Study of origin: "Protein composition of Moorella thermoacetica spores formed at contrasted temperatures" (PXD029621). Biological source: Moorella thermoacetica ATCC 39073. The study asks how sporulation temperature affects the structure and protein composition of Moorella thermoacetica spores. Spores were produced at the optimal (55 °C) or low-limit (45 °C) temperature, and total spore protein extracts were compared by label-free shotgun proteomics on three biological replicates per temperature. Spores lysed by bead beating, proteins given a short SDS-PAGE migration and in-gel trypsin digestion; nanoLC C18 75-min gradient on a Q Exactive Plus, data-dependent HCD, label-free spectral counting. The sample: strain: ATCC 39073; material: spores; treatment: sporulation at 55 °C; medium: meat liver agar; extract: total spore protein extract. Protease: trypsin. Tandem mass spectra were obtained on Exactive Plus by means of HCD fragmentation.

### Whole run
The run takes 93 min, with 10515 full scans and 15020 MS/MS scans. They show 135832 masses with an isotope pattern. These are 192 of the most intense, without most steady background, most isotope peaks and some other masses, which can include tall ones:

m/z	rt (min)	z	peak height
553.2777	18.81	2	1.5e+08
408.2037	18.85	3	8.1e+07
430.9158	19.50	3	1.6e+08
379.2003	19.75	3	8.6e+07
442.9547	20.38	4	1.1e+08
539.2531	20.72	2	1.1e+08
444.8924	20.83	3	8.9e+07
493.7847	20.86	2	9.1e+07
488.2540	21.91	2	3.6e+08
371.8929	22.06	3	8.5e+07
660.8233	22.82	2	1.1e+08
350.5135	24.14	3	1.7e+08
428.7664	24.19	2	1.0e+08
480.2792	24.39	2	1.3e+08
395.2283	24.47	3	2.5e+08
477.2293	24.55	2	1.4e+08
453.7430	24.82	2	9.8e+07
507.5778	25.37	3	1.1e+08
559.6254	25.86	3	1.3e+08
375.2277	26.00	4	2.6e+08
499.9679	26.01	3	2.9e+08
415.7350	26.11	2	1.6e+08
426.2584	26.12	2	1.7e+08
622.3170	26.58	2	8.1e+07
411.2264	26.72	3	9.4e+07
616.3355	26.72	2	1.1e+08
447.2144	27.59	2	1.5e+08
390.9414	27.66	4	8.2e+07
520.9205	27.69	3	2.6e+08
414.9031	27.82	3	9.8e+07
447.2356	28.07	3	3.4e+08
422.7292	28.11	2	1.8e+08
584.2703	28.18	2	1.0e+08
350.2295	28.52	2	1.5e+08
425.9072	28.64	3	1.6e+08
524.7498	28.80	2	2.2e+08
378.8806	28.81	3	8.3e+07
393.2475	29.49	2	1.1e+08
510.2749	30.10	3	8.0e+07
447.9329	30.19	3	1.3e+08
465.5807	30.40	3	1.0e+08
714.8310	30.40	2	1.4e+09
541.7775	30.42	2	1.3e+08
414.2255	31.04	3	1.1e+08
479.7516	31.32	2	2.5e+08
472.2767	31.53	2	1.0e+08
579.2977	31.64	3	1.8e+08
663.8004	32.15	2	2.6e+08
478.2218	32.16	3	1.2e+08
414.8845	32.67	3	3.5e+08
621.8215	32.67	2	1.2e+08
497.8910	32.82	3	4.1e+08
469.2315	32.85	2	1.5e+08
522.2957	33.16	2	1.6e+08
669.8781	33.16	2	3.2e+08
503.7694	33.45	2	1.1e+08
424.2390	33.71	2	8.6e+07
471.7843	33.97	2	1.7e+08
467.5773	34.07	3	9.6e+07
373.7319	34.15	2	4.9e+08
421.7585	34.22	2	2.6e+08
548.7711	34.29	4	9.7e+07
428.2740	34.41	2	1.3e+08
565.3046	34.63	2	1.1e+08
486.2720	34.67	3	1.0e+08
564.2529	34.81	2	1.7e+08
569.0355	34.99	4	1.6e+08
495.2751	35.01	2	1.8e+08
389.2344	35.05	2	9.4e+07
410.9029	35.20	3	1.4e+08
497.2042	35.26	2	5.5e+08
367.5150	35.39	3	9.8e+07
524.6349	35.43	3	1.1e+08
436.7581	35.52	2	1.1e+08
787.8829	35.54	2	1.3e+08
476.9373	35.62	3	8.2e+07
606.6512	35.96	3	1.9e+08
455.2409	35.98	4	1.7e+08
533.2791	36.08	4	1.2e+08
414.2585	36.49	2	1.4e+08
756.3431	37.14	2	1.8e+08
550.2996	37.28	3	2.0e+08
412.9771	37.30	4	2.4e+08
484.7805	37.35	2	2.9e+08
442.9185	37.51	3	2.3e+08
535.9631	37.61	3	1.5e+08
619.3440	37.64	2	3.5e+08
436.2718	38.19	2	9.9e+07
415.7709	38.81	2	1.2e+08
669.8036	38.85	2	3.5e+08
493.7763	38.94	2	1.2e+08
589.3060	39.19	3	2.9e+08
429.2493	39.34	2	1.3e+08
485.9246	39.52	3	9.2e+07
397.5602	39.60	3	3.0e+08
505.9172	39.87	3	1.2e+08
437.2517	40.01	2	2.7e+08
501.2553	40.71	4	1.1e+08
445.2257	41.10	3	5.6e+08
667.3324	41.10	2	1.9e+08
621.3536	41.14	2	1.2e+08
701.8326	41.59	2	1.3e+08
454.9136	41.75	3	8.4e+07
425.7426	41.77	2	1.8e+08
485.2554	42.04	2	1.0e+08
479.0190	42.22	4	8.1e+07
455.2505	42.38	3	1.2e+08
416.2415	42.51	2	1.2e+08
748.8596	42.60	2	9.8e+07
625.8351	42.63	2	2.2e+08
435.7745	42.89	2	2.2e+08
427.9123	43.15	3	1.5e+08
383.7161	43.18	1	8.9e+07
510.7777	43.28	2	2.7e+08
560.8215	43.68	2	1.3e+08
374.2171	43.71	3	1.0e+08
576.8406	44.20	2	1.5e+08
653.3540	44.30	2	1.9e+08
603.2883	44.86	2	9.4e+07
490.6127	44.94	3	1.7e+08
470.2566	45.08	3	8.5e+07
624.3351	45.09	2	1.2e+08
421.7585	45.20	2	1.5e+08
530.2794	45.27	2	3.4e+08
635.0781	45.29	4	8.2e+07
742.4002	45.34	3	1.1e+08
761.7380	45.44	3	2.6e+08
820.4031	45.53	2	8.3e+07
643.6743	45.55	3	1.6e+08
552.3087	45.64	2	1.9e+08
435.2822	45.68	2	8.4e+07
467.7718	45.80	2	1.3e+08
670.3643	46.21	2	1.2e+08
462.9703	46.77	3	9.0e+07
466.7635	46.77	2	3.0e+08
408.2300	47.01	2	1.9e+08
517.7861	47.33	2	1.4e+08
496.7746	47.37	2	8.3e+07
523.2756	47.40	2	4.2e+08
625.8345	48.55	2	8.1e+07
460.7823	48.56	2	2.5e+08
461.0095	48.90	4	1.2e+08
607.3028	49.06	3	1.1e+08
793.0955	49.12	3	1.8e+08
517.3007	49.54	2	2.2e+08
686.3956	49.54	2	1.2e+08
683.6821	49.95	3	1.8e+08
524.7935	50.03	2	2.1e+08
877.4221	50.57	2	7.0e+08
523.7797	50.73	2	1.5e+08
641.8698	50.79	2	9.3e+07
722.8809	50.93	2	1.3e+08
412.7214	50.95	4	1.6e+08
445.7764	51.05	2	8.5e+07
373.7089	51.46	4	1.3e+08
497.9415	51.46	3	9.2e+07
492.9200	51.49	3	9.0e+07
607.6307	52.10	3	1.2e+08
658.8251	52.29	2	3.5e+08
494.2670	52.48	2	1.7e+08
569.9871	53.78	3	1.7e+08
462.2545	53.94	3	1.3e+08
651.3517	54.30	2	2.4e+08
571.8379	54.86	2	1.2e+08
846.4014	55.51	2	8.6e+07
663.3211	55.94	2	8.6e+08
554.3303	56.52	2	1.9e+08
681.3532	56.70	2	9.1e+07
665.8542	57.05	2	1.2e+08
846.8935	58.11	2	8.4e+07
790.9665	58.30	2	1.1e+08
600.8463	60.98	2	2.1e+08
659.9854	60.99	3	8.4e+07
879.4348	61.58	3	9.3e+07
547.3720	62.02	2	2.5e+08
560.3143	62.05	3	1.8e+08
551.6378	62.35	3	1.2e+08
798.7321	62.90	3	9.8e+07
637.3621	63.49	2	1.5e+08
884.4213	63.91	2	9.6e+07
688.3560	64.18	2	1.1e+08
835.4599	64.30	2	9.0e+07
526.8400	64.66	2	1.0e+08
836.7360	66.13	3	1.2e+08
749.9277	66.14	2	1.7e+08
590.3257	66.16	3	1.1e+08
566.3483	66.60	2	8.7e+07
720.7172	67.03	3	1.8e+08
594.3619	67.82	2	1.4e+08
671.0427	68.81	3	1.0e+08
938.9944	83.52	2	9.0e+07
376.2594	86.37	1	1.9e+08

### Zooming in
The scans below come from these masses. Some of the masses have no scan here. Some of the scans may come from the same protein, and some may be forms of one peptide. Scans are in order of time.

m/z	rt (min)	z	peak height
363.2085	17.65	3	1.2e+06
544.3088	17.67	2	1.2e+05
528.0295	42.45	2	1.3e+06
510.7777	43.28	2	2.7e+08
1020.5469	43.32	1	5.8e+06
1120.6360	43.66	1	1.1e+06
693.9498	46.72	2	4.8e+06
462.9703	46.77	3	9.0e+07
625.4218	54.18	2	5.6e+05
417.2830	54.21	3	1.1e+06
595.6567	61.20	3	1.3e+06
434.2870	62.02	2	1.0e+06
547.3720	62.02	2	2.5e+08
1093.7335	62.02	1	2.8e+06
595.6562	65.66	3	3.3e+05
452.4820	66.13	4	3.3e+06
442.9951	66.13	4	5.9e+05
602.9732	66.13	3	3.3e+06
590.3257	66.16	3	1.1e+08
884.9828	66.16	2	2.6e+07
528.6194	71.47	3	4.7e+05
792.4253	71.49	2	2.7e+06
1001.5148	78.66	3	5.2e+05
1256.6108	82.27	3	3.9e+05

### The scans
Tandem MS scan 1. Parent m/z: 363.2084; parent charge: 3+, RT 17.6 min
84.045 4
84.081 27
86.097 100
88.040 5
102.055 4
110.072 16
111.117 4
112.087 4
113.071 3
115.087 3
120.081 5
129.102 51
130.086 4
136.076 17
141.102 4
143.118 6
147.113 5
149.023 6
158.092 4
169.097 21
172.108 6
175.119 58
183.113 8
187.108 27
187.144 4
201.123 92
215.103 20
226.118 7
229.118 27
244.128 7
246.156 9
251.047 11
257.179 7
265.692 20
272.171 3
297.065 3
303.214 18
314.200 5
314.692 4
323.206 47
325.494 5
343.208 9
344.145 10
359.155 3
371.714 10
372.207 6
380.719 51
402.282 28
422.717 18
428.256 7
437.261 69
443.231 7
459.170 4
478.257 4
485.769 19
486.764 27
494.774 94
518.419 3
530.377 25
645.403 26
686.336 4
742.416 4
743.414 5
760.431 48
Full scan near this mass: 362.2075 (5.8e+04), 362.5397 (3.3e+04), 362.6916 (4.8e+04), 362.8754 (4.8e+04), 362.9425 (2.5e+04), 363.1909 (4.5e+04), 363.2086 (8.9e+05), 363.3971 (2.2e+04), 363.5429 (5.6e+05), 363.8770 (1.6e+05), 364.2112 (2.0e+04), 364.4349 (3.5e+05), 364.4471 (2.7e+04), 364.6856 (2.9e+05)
Call: VDLDN[Deamidated]KVKR
Certainty: 99%
Not ruled out: none
From: Corrinoid/iron-sulfur protein large subunit (acsC, Q07340)
Peak assignments:
y1+ 175.119
y2+ 303.214
y3+ 402.282
y4+ 530.377
y4++ 265.692
y5+ 645.403
y5++ 323.206
y6+ 760.431
y6++ 380.719
y7++ 437.261
y8++ 494.774
b2+ 215.103
b6+ 686.336
y1-NH3+ 158.092
y4-NH3++ 257.179
y5-NH3++ 314.692
y6-H2O+ 742.416
y6-H2O++ 371.714
y6-NH3++ 372.207
y7-H2O++ 428.256
y8-H2O++ 485.769
a2+ 187.108
DL-CO internal 201.123
DL internal 229.118
N[Deamidated]K internal 244.128
DLD internal 344.145
DN[Deamidated]K internal 359.155
DLDN[Deamidated] internal 459.170
imm(K-NH3) 84.081
imm(L/I) 86.097
imm(D) 88.040
imm(R-NH3) 112.087

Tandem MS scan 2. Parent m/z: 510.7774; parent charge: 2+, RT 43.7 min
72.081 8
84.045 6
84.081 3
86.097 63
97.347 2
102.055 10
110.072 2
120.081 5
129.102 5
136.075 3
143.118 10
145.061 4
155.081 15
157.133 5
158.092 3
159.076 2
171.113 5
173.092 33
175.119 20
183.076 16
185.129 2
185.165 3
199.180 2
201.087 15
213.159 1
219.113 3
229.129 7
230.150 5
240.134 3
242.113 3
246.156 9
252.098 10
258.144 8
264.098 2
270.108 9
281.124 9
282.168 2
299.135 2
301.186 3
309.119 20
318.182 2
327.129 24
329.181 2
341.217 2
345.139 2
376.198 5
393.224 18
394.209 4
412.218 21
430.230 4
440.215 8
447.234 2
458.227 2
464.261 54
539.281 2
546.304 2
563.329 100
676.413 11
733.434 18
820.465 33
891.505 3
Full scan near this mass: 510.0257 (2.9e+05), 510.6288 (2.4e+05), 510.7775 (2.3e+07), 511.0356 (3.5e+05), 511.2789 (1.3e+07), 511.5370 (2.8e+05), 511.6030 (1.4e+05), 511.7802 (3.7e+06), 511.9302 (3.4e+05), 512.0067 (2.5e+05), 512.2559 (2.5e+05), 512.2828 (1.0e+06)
Call: EASGIVAFAR
Certainty: 99%
Not ruled out: none
From: Corrinoid/iron-sulfur protein large subunit (acsC, Q07340)
Peak assignments:
y1+ 175.119
y2+ 246.156
y3+ 393.224
y4+ 464.261
y5+ 563.329
y5++ 282.168
y6+ 676.413
y7+ 733.434
y8+ 820.465
y9+ 891.505
b2+ 201.087
b4+ 345.139
b5+ 458.227
y1-NH3+ 158.092
y2-NH3+ 229.129
y3-NH3+ 376.198
y4-NH3+ 447.234
y5-NH3+ 546.304
b2-H2O+ 183.076
b3-H2O+ 270.108
b4-H2O+ 327.129
b5-H2O+ 440.215
b6-H2O+ 539.281
a1+ 102.055
a2+ 173.092
a5+ 430.230
GI-CO internal 143.118
SG internal 145.061
AS internal 159.076
GI internal 171.113
IV-CO internal 185.165
IV internal 213.159
AF internal 219.113
SGI-H2O internal 240.134
SGI internal 258.144
VAF internal 318.182
ASGI internal 329.181
GIVA internal 341.217
imm(V) 72.081
imm(E-H2O) 84.045
imm(L/I) 86.097
imm(F) 120.081

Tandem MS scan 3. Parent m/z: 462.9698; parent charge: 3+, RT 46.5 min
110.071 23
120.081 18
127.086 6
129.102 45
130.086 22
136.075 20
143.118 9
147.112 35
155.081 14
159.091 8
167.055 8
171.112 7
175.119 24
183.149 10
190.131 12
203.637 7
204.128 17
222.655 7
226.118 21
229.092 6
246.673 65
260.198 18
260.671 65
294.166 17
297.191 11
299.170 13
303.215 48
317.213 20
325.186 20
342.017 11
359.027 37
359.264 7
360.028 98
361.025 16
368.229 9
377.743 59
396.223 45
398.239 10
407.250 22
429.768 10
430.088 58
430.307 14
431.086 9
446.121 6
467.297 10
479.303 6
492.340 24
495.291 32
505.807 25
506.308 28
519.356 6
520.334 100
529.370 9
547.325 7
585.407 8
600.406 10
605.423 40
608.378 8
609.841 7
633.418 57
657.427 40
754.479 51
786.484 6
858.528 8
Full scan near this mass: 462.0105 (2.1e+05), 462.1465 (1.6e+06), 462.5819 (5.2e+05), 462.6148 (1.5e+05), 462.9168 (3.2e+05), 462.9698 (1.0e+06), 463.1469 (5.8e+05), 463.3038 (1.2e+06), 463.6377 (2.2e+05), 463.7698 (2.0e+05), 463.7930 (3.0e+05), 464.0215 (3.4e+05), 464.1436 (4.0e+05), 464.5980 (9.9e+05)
Call: HRIIIPGAVAVLK
Certainty: 99%
Not ruled out: none
From: Corrinoid/iron-sulfur protein large subunit (acsC, Q07340)
Peak assignments:
y1+ 147.112
y2+ 260.198
y3+ 359.264
y5+ 529.370
y6+ 600.406
y7+ 657.427
y8+ 754.479
y8++ 377.743
b2+ 294.166
b3+ 407.250
b3++ 204.128
b4+ 520.334
b4++ 260.671
b5+ 633.418
b5++ 317.213
b8+ 858.528
b8++ 429.768
b9++ 479.303
y1-H2O+ 129.102
y1-NH3+ 130.086
b10-NH3++ 506.308
a4+ 492.340
a5+ 605.423
PG-CO internal 127.086
AV-CO internal 143.118
PG internal 155.081
AV internal 171.112
PGA internal 226.118
GAVA internal 299.170
PGAV internal 325.186
PGAVA internal 396.223
PGAVAV internal 495.291
imm(H) 110.071

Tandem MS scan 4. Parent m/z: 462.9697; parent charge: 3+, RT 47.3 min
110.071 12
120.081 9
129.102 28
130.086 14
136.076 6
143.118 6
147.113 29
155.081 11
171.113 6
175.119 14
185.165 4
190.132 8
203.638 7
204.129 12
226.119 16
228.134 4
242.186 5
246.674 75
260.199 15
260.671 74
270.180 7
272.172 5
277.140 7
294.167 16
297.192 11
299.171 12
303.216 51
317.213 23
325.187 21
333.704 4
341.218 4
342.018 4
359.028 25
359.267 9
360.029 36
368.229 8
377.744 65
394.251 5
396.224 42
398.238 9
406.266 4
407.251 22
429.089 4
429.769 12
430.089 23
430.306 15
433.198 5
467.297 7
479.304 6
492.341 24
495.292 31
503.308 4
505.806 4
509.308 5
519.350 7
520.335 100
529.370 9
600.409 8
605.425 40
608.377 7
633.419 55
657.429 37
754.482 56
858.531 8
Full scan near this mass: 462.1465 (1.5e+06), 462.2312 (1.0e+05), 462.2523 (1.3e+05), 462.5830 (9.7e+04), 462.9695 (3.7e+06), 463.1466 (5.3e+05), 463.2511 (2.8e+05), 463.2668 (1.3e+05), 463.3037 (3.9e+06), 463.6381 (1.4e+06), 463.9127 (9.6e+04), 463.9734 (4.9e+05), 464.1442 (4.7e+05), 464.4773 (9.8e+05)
Same precursor as scan 3. The peaks in common include scan 3's y1+, y2+, y3+, y5+, y6+, y7+, y8+ and y8++.
Call: HRIIIPGAVAVLK
Certainty: 99%
Not ruled out: none
From: Corrinoid/iron-sulfur protein large subunit (acsC, Q07340)
Peak assignments:
y1+ 147.113
y2+ 260.199
y3+ 359.267
y4+ 430.306
y5+ 529.370
y6+ 600.409
y7+ 657.429
y8+ 754.482
y8++ 377.744
b2+ 294.167
b3+ 407.251
b3++ 204.129
b4+ 520.335
b4++ 260.671
b5+ 633.419
b5++ 317.213
b7++ 394.251
b8+ 858.531
b8++ 429.769
b9++ 479.304
y1-H2O+ 129.102
y1-NH3+ 130.086
y2-H2O+ 242.186
b2-NH3+ 277.140
b4-NH3+ 503.308
a4+ 492.341
a5+ 605.425
AV-CO internal 143.118
PG internal 155.081
AV internal 171.113
PGA internal 226.119
GAV internal 228.134
VAV internal 270.180
GAVA internal 299.171
PGAV internal 325.187
AVAV internal 341.218
PGAVA internal 396.224
PGAVAV internal 495.292
imm(H) 110.071

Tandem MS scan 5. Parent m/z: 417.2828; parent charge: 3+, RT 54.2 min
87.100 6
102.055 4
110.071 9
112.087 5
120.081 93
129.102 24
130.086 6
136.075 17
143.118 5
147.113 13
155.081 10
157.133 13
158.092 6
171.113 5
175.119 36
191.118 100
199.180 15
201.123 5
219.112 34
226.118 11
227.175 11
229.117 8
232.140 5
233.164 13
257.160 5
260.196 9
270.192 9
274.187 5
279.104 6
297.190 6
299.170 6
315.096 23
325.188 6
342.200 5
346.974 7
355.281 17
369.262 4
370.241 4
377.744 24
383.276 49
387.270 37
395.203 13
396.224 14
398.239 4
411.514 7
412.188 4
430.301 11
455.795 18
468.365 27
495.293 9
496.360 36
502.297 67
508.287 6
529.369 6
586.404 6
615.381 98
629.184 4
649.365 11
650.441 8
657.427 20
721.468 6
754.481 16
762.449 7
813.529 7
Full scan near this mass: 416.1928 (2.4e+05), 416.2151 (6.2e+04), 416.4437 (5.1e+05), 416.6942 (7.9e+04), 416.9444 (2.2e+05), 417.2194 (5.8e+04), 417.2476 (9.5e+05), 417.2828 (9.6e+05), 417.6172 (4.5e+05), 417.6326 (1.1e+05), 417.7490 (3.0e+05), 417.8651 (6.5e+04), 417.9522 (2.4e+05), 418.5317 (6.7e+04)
Relative to scan 4, this peptide measures about 137.06 Da lighter. Recurring here: scan 4's y1+, y2+, y4+, y5+, y7+, y8+ and y8++. Moved by the same mass: that scan's b3+ to 270.192 (b2+ here), b4+ to 383.276 (b3+ here), b5+ to 496.360 (b4+ here), b8+ to 721.468 (b7+ here).
Call: RIIIPGAVAVLK
Certainty: 99%
Not ruled out: none
From: Corrinoid/iron-sulfur protein large subunit (acsC, Q07340)
Peak assignments:
y1+ 147.113
y2+ 260.196
y4+ 430.301
y5+ 529.369
y7+ 657.427
y8+ 754.481
y8++ 377.744
b2+ 270.192
b3+ 383.276
b4+ 496.360
b7+ 721.468
y1-H2O+ 129.102
y1-NH3+ 130.086
a3+ 355.281
a4+ 468.365
PGA internal 226.118
GAVA internal 299.170
PGAV internal 325.188
PGAVA internal 396.224
PGAVAV internal 495.293
imm(R-NH3) 112.087

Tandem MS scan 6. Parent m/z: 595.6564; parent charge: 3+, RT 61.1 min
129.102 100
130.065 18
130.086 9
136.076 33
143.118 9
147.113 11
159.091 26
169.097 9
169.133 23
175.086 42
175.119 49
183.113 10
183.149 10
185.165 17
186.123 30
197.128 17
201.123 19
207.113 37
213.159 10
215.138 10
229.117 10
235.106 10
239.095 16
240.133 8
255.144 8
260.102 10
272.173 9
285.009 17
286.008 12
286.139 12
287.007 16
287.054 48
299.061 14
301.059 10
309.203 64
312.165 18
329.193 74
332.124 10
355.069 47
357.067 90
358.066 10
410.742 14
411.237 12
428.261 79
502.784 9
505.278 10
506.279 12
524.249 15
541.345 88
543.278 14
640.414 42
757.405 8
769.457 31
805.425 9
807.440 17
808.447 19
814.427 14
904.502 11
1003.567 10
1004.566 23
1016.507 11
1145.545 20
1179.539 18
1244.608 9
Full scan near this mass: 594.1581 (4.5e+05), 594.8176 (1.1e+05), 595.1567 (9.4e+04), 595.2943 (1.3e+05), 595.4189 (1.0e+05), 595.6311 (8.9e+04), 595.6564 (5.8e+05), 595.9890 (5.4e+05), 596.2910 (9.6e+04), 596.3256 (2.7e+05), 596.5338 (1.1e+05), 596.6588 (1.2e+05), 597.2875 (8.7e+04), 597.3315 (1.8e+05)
Call: GKLEDLTGW[Oxidation]EVIVGPR
Certainty: 90%
Not ruled out: none
From: Corrinoid/iron-sulfur protein large subunit (acsC, Q07340)
Peak assignments:
y1+ 175.119
y2+ 272.173
y3+ 329.193
y4+ 428.261
y5+ 541.345
y6+ 640.414
y7+ 769.457
b2+ 186.123
b5+ 543.278
b7+ 757.405
b8+ 814.427
b9+ 1016.507
b10+ 1145.545
b11+ 1244.608
y2-NH3+ 255.144
y3-NH3+ 312.165
y4-NH3+ 411.237
b2-NH3+ 169.097
imm(W) 159.091

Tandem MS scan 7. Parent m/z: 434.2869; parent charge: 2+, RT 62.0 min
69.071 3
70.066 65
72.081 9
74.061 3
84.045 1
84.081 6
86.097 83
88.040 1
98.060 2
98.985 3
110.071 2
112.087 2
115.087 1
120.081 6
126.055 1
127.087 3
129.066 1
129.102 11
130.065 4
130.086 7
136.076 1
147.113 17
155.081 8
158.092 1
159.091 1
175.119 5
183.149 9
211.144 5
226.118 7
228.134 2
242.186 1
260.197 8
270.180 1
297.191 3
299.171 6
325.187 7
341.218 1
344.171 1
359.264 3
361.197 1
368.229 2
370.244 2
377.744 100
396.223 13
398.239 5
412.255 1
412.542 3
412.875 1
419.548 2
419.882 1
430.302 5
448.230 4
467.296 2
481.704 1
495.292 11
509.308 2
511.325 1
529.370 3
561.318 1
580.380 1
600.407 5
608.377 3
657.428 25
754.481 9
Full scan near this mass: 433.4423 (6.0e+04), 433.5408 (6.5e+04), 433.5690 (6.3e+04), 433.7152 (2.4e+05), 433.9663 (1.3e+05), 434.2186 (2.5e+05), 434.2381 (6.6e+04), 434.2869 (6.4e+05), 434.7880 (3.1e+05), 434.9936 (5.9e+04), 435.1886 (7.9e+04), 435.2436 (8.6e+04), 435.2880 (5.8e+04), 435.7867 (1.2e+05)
Compared with scan 5, this peptide measures about 382.27 Da lighter. Recurring here: that scan's y1+, y2+, y4+, y5+, y7+, y8+ and y8++.
Call: IPGAVAVLK
Certainty: 99%
Not ruled out: none
From: Corrinoid/iron-sulfur protein large subunit (acsC, Q07340)
Peak assignments:
y1+ 147.113
y2+ 260.197
y3+ 359.264
y4+ 430.302
y5+ 529.370
y6+ 600.407
y7+ 657.428
y8+ 754.481
y8++ 377.744
b2+ 211.144
b6+ 509.308
b7+ 608.377
y1-H2O+ 129.102
y1-NH3+ 130.086
y2-H2O+ 242.186
a2+ 183.149
a7+ 580.380
PG-CO internal 127.087
GA internal 129.066
PG internal 155.081
PGA internal 226.118
GAV internal 228.134
VAV internal 270.180
GAVA internal 299.171
PGAV internal 325.187
AVAV internal 341.218
PGAVA internal 396.223
PGAVAV internal 495.292
imm(P) 70.066
imm(V) 72.081
imm(K-NH3) 84.081
imm(L/I) 86.097

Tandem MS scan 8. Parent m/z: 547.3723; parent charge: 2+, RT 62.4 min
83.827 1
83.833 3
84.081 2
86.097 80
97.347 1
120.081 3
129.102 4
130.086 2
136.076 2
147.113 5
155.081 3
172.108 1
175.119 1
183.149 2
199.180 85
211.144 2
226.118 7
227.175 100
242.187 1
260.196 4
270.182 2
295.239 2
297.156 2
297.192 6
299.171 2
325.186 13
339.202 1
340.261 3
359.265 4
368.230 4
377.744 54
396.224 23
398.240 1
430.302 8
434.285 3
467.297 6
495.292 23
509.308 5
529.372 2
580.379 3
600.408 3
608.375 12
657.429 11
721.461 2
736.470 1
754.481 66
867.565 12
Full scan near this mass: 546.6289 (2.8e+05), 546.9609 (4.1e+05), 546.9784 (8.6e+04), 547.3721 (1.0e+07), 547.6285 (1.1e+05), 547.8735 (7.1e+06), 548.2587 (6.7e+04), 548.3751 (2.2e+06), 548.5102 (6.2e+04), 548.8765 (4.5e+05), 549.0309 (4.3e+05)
Relative to scan 5, the neutral mass is about 156.10 Da lighter. Shared peaks include scan 5's y1+, y2+, y4+, y5+, y7+, y8+ and y8++. Shifted by that mass: that scan's b3+ to 227.175 (b2+ here), b4+ to 340.261 (b3+ here).
Call: IIIPGAVAVLK
Certainty: 99%
Not ruled out: none
From: Corrinoid/iron-sulfur protein large subunit (acsC, Q07340)
Peak assignments:
y1+ 147.113
y2+ 260.196
y3+ 359.265
y4+ 430.302
y5+ 529.372
y6+ 600.408
y7+ 657.429
y8+ 754.481
y8++ 377.744
y9+ 867.565
y9++ 434.285
b2+ 227.175
b3+ 340.261
y1-H2O+ 129.102
y1-NH3+ 130.086
y2-H2O+ 242.187
a2+ 199.180
PG internal 155.081
IP-CO internal 183.149
IP internal 211.144
PGA internal 226.118
VAV internal 270.182
GAVA internal 299.171
PGAV internal 325.186
IPGA internal 339.202
PGAVA internal 396.224
PGAVAV internal 495.292
imm(K-NH3) 84.081
imm(L/I) 86.097

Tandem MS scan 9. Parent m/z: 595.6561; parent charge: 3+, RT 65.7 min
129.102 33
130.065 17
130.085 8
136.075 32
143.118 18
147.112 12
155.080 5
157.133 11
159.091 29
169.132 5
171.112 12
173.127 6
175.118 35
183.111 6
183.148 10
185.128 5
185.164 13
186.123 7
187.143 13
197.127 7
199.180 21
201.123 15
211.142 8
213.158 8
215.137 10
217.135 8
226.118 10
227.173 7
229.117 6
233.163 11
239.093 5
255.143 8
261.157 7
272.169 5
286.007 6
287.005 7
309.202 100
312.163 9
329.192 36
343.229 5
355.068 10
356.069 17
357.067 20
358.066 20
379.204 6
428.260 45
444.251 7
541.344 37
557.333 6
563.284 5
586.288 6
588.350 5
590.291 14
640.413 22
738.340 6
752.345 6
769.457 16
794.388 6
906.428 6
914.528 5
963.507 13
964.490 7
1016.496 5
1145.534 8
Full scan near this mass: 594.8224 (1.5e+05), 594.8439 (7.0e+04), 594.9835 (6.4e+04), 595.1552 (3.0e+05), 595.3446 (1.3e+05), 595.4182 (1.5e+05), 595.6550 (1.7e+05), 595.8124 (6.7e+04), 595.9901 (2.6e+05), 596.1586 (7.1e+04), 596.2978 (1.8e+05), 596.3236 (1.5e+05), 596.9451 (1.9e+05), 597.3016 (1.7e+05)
The same precursor as scan 6, but 5 min later. Recurring here: that scan's b10+, y1+, y2+, y3+, y4+, y5+, y6+ and y7+.
Call: GKLEDLTGW[Oxidation]EVIVGPR
Certainty: 65%
Not ruled out: none
From: Corrinoid/iron-sulfur protein large subunit (acsC, Q07340), if the peptide is right
Peak assignments:
y1+ 175.118
y2+ 272.169
y3+ 329.192
y4+ 428.260
y5+ 541.344
y6+ 640.413
y7+ 769.457
b2+ 186.123
b7++ 379.204
b9+ 1016.496
b10+ 1145.534
y2-NH3+ 255.143
y3-NH3+ 312.163
imm(W) 159.091

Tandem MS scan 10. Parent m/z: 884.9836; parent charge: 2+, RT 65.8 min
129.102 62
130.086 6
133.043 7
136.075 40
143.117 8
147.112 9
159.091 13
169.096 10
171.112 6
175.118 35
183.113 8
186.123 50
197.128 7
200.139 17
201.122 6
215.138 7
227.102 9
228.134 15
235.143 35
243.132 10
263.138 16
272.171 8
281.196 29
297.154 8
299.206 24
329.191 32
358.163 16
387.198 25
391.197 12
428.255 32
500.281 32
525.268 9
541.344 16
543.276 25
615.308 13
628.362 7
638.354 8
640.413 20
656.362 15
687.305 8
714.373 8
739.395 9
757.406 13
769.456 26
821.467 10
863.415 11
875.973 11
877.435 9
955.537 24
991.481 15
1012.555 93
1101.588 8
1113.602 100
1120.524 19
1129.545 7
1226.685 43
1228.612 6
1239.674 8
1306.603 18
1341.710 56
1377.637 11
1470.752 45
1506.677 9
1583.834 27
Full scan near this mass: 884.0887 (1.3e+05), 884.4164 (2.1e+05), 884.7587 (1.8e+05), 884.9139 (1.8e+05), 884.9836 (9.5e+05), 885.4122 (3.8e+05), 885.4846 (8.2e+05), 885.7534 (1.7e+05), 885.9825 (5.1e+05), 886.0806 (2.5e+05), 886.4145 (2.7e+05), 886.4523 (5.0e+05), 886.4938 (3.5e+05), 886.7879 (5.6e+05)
Compared with scan 6, the neutral mass is about 15.99 Da lighter. Recurring here: that scan's b5+, b7+, y1+, y2+, y3+, y5+, y6+ and y7+. Shifted by that mass: scan 6's b10+ to 1129.545, b11+ to 1228.612.
Call: GKLEDLTGWEVIVGPR
Certainty: 99%
Not ruled out: none
From: Corrinoid/iron-sulfur protein large subunit (acsC, Q07340)
Peak assignments:
y1+ 175.118
y2+ 272.171
y3+ 329.191
y5+ 541.344
y6+ 640.413
y7+ 769.456
y8+ 955.537
y9+ 1012.555
y10+ 1113.602
y11+ 1226.685
y13+ 1470.752
y14+ 1583.834
b2+ 186.123
b3+ 299.206
b5+ 543.276
b6+ 656.362
b7+ 757.406
b10+ 1129.545
b11+ 1228.612
b12+ 1341.710
b2-NH3+ 169.096
b3-H2O+ 281.196
b5-H2O+ 525.268
b6-H2O+ 638.354
b7-H2O+ 739.395
a6+ 628.362
precursor-H2O++ 875.973
LT-H2O internal 197.128
LT internal 215.138
LE internal 243.132
LED internal 358.163
imm(W) 159.091

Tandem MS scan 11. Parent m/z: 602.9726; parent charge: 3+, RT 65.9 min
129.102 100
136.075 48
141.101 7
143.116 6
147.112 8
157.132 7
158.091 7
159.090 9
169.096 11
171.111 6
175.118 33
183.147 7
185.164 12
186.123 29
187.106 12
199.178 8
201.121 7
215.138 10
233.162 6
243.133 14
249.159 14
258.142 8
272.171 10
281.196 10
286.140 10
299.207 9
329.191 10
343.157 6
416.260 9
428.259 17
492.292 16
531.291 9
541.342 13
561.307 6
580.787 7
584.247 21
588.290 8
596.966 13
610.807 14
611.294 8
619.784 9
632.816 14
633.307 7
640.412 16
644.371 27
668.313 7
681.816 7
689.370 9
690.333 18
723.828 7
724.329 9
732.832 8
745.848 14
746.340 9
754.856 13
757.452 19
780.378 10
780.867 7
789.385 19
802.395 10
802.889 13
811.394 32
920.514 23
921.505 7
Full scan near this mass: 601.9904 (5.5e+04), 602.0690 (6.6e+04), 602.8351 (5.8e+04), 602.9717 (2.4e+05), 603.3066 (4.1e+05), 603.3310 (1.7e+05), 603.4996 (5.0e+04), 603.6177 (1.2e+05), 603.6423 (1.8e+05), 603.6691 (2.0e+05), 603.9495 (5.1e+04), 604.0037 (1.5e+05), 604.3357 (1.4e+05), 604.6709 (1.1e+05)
Against scan 10, this peptide measures about 37.94 Da heavier. The peaks in common include that scan's b2+, b3+, y1+, y2+, y3+, y5+ and y6+.
Call: GKLEDLTGWEVIVGPR, carrying a calcium ion in place of two protons (+37.947 Da) at an undetermined site
Certainty: 90%
Not ruled out: none
From: Corrinoid/iron-sulfur protein large subunit (acsC, Q07340)
Peak assignments:
y1+ 175.118
y2+ 272.171
y3+ 329.191
y5+ 541.342
y6+ 640.412
y11++ 632.816
y13++ 754.856
y14++ 811.394
b2+ 186.123
b3+ 299.207
b10++ 584.247
b12++ 690.333
y1-NH3+ 158.091
y7-H2O+ 789.385
y13-H2O++ 745.848
y13-NH3++ 746.340
y14-H2O++ 802.395
y14-NH3++ 802.889
b2-NH3+ 169.096
b3-H2O+ 281.196
b3-H2O++ 141.101
b12-NH3++ 681.816
precursor-H2O+++ 596.966
LT internal 215.138
LE internal 243.133
imm(W) 159.090

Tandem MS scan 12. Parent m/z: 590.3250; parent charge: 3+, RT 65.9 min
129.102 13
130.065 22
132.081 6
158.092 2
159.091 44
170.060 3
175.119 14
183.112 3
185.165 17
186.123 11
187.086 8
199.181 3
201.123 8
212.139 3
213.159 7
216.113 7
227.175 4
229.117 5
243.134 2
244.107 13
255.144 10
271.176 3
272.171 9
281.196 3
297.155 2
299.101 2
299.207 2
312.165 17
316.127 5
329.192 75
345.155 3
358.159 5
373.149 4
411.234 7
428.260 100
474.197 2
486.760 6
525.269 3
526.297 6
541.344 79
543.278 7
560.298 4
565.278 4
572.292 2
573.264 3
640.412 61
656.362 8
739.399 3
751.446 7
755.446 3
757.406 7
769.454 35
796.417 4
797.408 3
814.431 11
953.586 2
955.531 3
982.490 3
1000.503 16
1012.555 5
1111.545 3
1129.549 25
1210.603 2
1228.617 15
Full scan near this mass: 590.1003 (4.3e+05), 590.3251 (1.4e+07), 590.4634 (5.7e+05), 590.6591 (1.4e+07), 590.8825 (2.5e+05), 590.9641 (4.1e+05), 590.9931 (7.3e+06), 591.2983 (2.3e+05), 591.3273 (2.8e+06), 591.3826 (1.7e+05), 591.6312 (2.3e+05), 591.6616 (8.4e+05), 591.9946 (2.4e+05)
Same neutral mass as scan 10, in a different charge state and at about the same time. Shared peaks include scan 10's y1+, y2+, y3+, y5+, y6+, y7+, y8+ and y9+.
Call: GKLEDLTGWEVIVGPR
Certainty: 98%
Not ruled out: none
From: Corrinoid/iron-sulfur protein large subunit (acsC, Q07340)
Peak assignments:
y1+ 175.119
y2+ 272.171
y3+ 329.192
y4+ 428.260
y5+ 541.344
y5++ 271.176
y6+ 640.412
y7+ 769.454
y8+ 955.531
y9+ 1012.555
b2+ 186.123
b3+ 299.207
b5+ 543.278
b6+ 656.362
b7+ 757.406
b8+ 814.431
b9+ 1000.503
b10+ 1129.549
b10++ 565.278
b11+ 1228.617
y1-NH3+ 158.092
y2-NH3+ 255.144
y3-NH3+ 312.165
y4-NH3+ 411.234
y7-H2O+ 751.446
b3-H2O+ 281.196
b5-H2O+ 525.269
b7-H2O+ 739.399
b8-H2O+ 796.417
b8-NH3+ 797.408
b9-H2O+ 982.490
b10-H2O+ 1111.545
b11-H2O+ 1210.603
VI-CO internal 185.165
DL-CO internal 201.123
VI internal 213.159
GW-CO internal 216.113
DL internal 229.117
LE internal 243.134
GW internal 244.107
WE internal 316.127
TGW internal 345.155
LED internal 358.159
GWE internal 373.149
TGWE internal 474.197
imm(W) 159.091

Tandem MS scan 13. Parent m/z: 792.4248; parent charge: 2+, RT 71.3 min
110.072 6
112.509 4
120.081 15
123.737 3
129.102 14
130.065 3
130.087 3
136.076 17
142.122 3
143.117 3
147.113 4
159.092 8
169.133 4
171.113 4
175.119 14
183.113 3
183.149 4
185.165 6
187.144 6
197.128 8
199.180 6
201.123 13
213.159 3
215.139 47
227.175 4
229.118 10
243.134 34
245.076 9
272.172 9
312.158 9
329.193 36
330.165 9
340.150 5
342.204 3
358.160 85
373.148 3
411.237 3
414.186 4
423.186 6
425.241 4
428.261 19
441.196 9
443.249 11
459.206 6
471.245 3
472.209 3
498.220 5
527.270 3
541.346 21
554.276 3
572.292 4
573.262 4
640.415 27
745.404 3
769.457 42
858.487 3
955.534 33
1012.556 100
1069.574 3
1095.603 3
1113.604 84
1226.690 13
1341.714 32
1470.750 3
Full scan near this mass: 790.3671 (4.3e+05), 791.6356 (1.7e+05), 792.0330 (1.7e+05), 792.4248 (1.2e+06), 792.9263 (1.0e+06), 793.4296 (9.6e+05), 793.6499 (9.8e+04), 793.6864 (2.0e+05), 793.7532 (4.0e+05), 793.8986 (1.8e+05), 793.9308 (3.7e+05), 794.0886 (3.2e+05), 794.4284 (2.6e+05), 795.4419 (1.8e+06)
Compared with scan 10, this peptide measures about 185.12 Da lighter. Recurring here: scan 10's y5+, y6+, y7+, y8+, y9+, y10+, y11+ and y13+. Shifted by that mass: that scan's b5+ to 358.160 (b3+ here), b6+ to 471.245 (b4+ here), b7+ to 572.292 (b5+ here).
Call: LEDLTGWEVIVGPR
Certainty: 99%
Not ruled out: none
From: Corrinoid/iron-sulfur protein large subunit (acsC, Q07340)
Peak assignments:
y1+ 175.119
y2+ 272.172
y3+ 329.193
y4+ 428.261
y5+ 541.346
y6+ 640.415
y7+ 769.457
y8+ 955.534
y9+ 1012.556
y10+ 1113.604
y11+ 1226.690
y12+ 1341.714
y13+ 1470.750
b2+ 243.134
b3+ 358.160
b4+ 471.245
b5+ 572.292
y4-NH3+ 411.237
y10-H2O+ 1095.603
b3-H2O+ 340.150
b5-H2O+ 554.276
a2+ 215.139
a3+ 330.165
a4+ 443.249
VI-CO internal 185.165
DL-CO internal 201.123
VI internal 213.159
DL internal 229.118
ED internal 245.076
EVI internal 342.204
GWE internal 373.148
EDLT internal 459.206
imm(W) 159.092

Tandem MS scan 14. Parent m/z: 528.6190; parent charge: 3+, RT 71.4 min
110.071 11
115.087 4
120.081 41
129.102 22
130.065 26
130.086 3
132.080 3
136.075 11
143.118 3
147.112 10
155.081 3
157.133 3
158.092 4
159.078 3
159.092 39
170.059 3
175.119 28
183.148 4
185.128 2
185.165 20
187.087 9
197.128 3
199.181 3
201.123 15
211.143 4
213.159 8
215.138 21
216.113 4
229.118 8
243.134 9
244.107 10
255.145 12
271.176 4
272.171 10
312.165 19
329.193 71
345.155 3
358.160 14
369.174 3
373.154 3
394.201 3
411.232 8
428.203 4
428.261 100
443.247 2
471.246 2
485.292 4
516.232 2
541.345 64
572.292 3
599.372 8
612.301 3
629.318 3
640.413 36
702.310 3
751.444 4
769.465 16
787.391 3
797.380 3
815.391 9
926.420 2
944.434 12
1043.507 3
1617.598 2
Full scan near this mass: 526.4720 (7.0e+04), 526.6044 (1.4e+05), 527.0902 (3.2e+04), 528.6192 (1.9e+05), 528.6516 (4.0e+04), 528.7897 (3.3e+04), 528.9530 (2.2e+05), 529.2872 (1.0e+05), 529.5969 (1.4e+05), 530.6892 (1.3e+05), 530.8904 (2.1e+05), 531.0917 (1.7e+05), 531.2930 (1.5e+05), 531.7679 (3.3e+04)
Same neutral mass as scan 13, in a different charge state and at about the same time. Shared peaks include scan 13's b4+, b5+, y1+, y2+, y3+, y4+, y5+ and y6+.
Call: LEDLTGWEVIVGPR
Certainty: 99%
Not ruled out: none
From: Corrinoid/iron-sulfur protein large subunit (acsC, Q07340)
Peak assignments:
y1+ 175.119
y2+ 272.171
y3+ 329.193
y4+ 428.261
y5+ 541.345
y5++ 271.176
y6+ 640.413
b2+ 243.134
b3+ 358.160
b4+ 471.246
b5+ 572.292
b6+ 629.318
b7+ 815.391
b8+ 944.434
b9+ 1043.507
y1-NH3+ 158.092
y2-NH3+ 255.145
y3-NH3+ 312.165
y4-NH3+ 411.232
y7-H2O+ 751.444
b7-H2O+ 797.380
b8-H2O+ 926.420
a2+ 215.138
a4+ 443.247
GP internal 155.081
TG internal 159.078
VI-CO internal 185.165
DL-CO internal 201.123
VI internal 213.159
GW-CO internal 216.113
DL internal 229.118
GW internal 244.107
TGW internal 345.155
imm(W) 159.092

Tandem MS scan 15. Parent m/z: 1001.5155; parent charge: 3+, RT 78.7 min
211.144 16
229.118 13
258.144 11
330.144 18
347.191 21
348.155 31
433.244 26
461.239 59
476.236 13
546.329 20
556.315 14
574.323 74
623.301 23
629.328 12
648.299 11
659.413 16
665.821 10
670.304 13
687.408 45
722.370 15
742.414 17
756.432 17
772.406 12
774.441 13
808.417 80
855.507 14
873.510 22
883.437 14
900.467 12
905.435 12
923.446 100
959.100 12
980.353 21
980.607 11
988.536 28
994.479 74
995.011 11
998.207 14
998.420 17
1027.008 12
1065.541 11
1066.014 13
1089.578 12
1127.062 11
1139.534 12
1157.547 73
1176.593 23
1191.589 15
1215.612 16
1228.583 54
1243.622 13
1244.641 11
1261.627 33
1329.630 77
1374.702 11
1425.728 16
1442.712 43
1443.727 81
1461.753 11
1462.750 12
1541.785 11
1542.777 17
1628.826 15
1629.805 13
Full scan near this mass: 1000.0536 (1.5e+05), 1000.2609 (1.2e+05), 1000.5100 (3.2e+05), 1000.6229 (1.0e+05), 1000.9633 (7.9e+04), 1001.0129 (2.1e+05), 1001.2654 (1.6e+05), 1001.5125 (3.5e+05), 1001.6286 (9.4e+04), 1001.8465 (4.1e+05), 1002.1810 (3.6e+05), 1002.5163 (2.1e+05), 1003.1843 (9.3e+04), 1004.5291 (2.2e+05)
Call: IPSYLLSVDTDGLSVLTAYADGKFEAEK
Certainty: 80%
Not ruled out: PISYLLSVDTDGLSVLTAYADGKFEAEK (20%)
From: Corrinoid/iron-sulfur protein large subunit (acsC, Q07340), if the peptide is right
Peak assignments, assuming the first:
y3+ 347.191
y4+ 476.236
y5+ 623.301
y7+ 808.417
y8+ 923.446
y9+ 994.479
y10+ 1157.547
y11+ 1228.583
y12+ 1329.630
y13+ 1442.712
y14+ 1541.785
y15+ 1628.826
b2+ 211.144
b4+ 461.239
b5+ 574.323
b6+ 687.408
b7+ 774.441
b8+ 873.510
b9+ 988.536
b10+ 1089.578
b12+ 1261.627
b13+ 1374.702
b14+ 1461.753
y2-H2O+ 258.144
y8-H2O+ 905.435
y10-H2O+ 1139.534
b5-H2O+ 556.315
b7-H2O+ 756.432
b8-H2O+ 855.507
b12-H2O+ 1243.622
b14-H2O+ 1443.727
a4+ 433.244
a5+ 546.329
a6+ 659.413
PSY-H2O internal 330.144
PSY internal 348.155
b14+ isotope 1462.750
y14+ isotope 1542.777

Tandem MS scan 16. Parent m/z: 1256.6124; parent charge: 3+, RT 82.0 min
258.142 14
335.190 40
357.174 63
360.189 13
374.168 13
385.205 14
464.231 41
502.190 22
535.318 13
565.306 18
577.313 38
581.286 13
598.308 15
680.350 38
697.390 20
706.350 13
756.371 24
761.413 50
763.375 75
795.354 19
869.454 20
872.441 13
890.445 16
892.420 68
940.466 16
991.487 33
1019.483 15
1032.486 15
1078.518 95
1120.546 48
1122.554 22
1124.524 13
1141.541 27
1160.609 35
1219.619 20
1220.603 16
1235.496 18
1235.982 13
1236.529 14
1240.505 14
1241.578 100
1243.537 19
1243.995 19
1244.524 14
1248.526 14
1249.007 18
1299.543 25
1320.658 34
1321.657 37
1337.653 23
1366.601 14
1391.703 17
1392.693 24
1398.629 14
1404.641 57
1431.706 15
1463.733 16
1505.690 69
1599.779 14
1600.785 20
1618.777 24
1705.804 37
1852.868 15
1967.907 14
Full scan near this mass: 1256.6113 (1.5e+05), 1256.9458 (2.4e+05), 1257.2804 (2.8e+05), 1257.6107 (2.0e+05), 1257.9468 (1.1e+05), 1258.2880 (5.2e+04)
Call: LNEIGAVNENSPVYVTTNFSLTYYSVEGEIESTK
Certainty: 99%
Not ruled out: none
From: Corrinoid/iron-sulfur protein large subunit (acsC, Q07340)
Peak assignments:
y3+ 335.190
y4+ 464.231
y5+ 577.313
y6+ 706.350
y7+ 763.375
y8+ 892.420
y9+ 991.487
y10+ 1078.518
y11+ 1241.578
y12+ 1404.641
y13+ 1505.690
y14+ 1618.777
y15+ 1705.804
y16+ 1852.868
b3+ 357.174
b6+ 598.308
b9+ 940.466
b11+ 1141.541
b13+ 1337.653
b15+ 1599.779
b6-NH3+ 581.286
b7-NH3+ 680.350
b11-NH3+ 1124.524
PVY internal 360.189
b15+ isotope 1600.785

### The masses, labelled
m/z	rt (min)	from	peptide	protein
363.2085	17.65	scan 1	VDLDN[Deamidated]KVKR	acsC
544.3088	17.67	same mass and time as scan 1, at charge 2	VDLDN[Deamidated]KVKR	acsC
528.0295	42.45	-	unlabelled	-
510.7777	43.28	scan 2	EASGIVAFAR	acsC
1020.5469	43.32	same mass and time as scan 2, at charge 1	EASGIVAFAR	acsC
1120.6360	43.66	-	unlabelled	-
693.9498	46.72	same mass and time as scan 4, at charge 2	HRIIIPGAVAVLK	acsC
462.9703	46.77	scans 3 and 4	HRIIIPGAVAVLK	acsC
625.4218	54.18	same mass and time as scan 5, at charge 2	RIIIPGAVAVLK	acsC
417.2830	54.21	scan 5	RIIIPGAVAVLK	acsC
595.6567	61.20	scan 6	GKLEDLTGW[Oxidation]EVIVGPR	acsC
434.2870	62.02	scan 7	IPGAVAVLK	acsC
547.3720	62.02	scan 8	IIIPGAVAVLK	acsC
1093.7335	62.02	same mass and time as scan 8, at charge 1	IIIPGAVAVLK	acsC
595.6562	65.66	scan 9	GKLEDLTGW[Oxidation]EVIVGPR (uncertain)	acsC, if the peptide is right
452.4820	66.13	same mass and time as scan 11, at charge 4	GKLEDLTGWEVIVGPR, carrying a calcium ion in place of two protons (+37.947 Da) at an undetermined site	acsC
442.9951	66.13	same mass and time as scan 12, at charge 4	GKLEDLTGWEVIVGPR	acsC
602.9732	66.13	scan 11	GKLEDLTGWEVIVGPR with a calcium ion in place of two protons (+37.947 Da); the site is not settled	acsC
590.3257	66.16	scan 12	GKLEDLTGWEVIVGPR	acsC
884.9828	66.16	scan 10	GKLEDLTGWEVIVGPR	acsC
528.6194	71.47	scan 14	LEDLTGWEVIVGPR	acsC
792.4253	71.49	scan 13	LEDLTGWEVIVGPR	acsC
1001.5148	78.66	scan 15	IPSYLLSVDTDGLSVLTAYADGKFEAEK (uncertain)	acsC, if the peptide is right
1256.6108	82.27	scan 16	LNEIGAVNENSPVYVTTNFSLTYYSVEGEIESTK	acsC

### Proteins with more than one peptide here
- Scans 1, 2, 3, 4, 5, 6, 7, 8, 10, 11, 12, 13, 14 and 16: 9 peptides of Corrinoid/iron-sulfur protein large subunit (acsC, Q07340). These scans cover residues 325-358 and 394-441 of its 446 residues. Scans 9 and 15 may belong here too.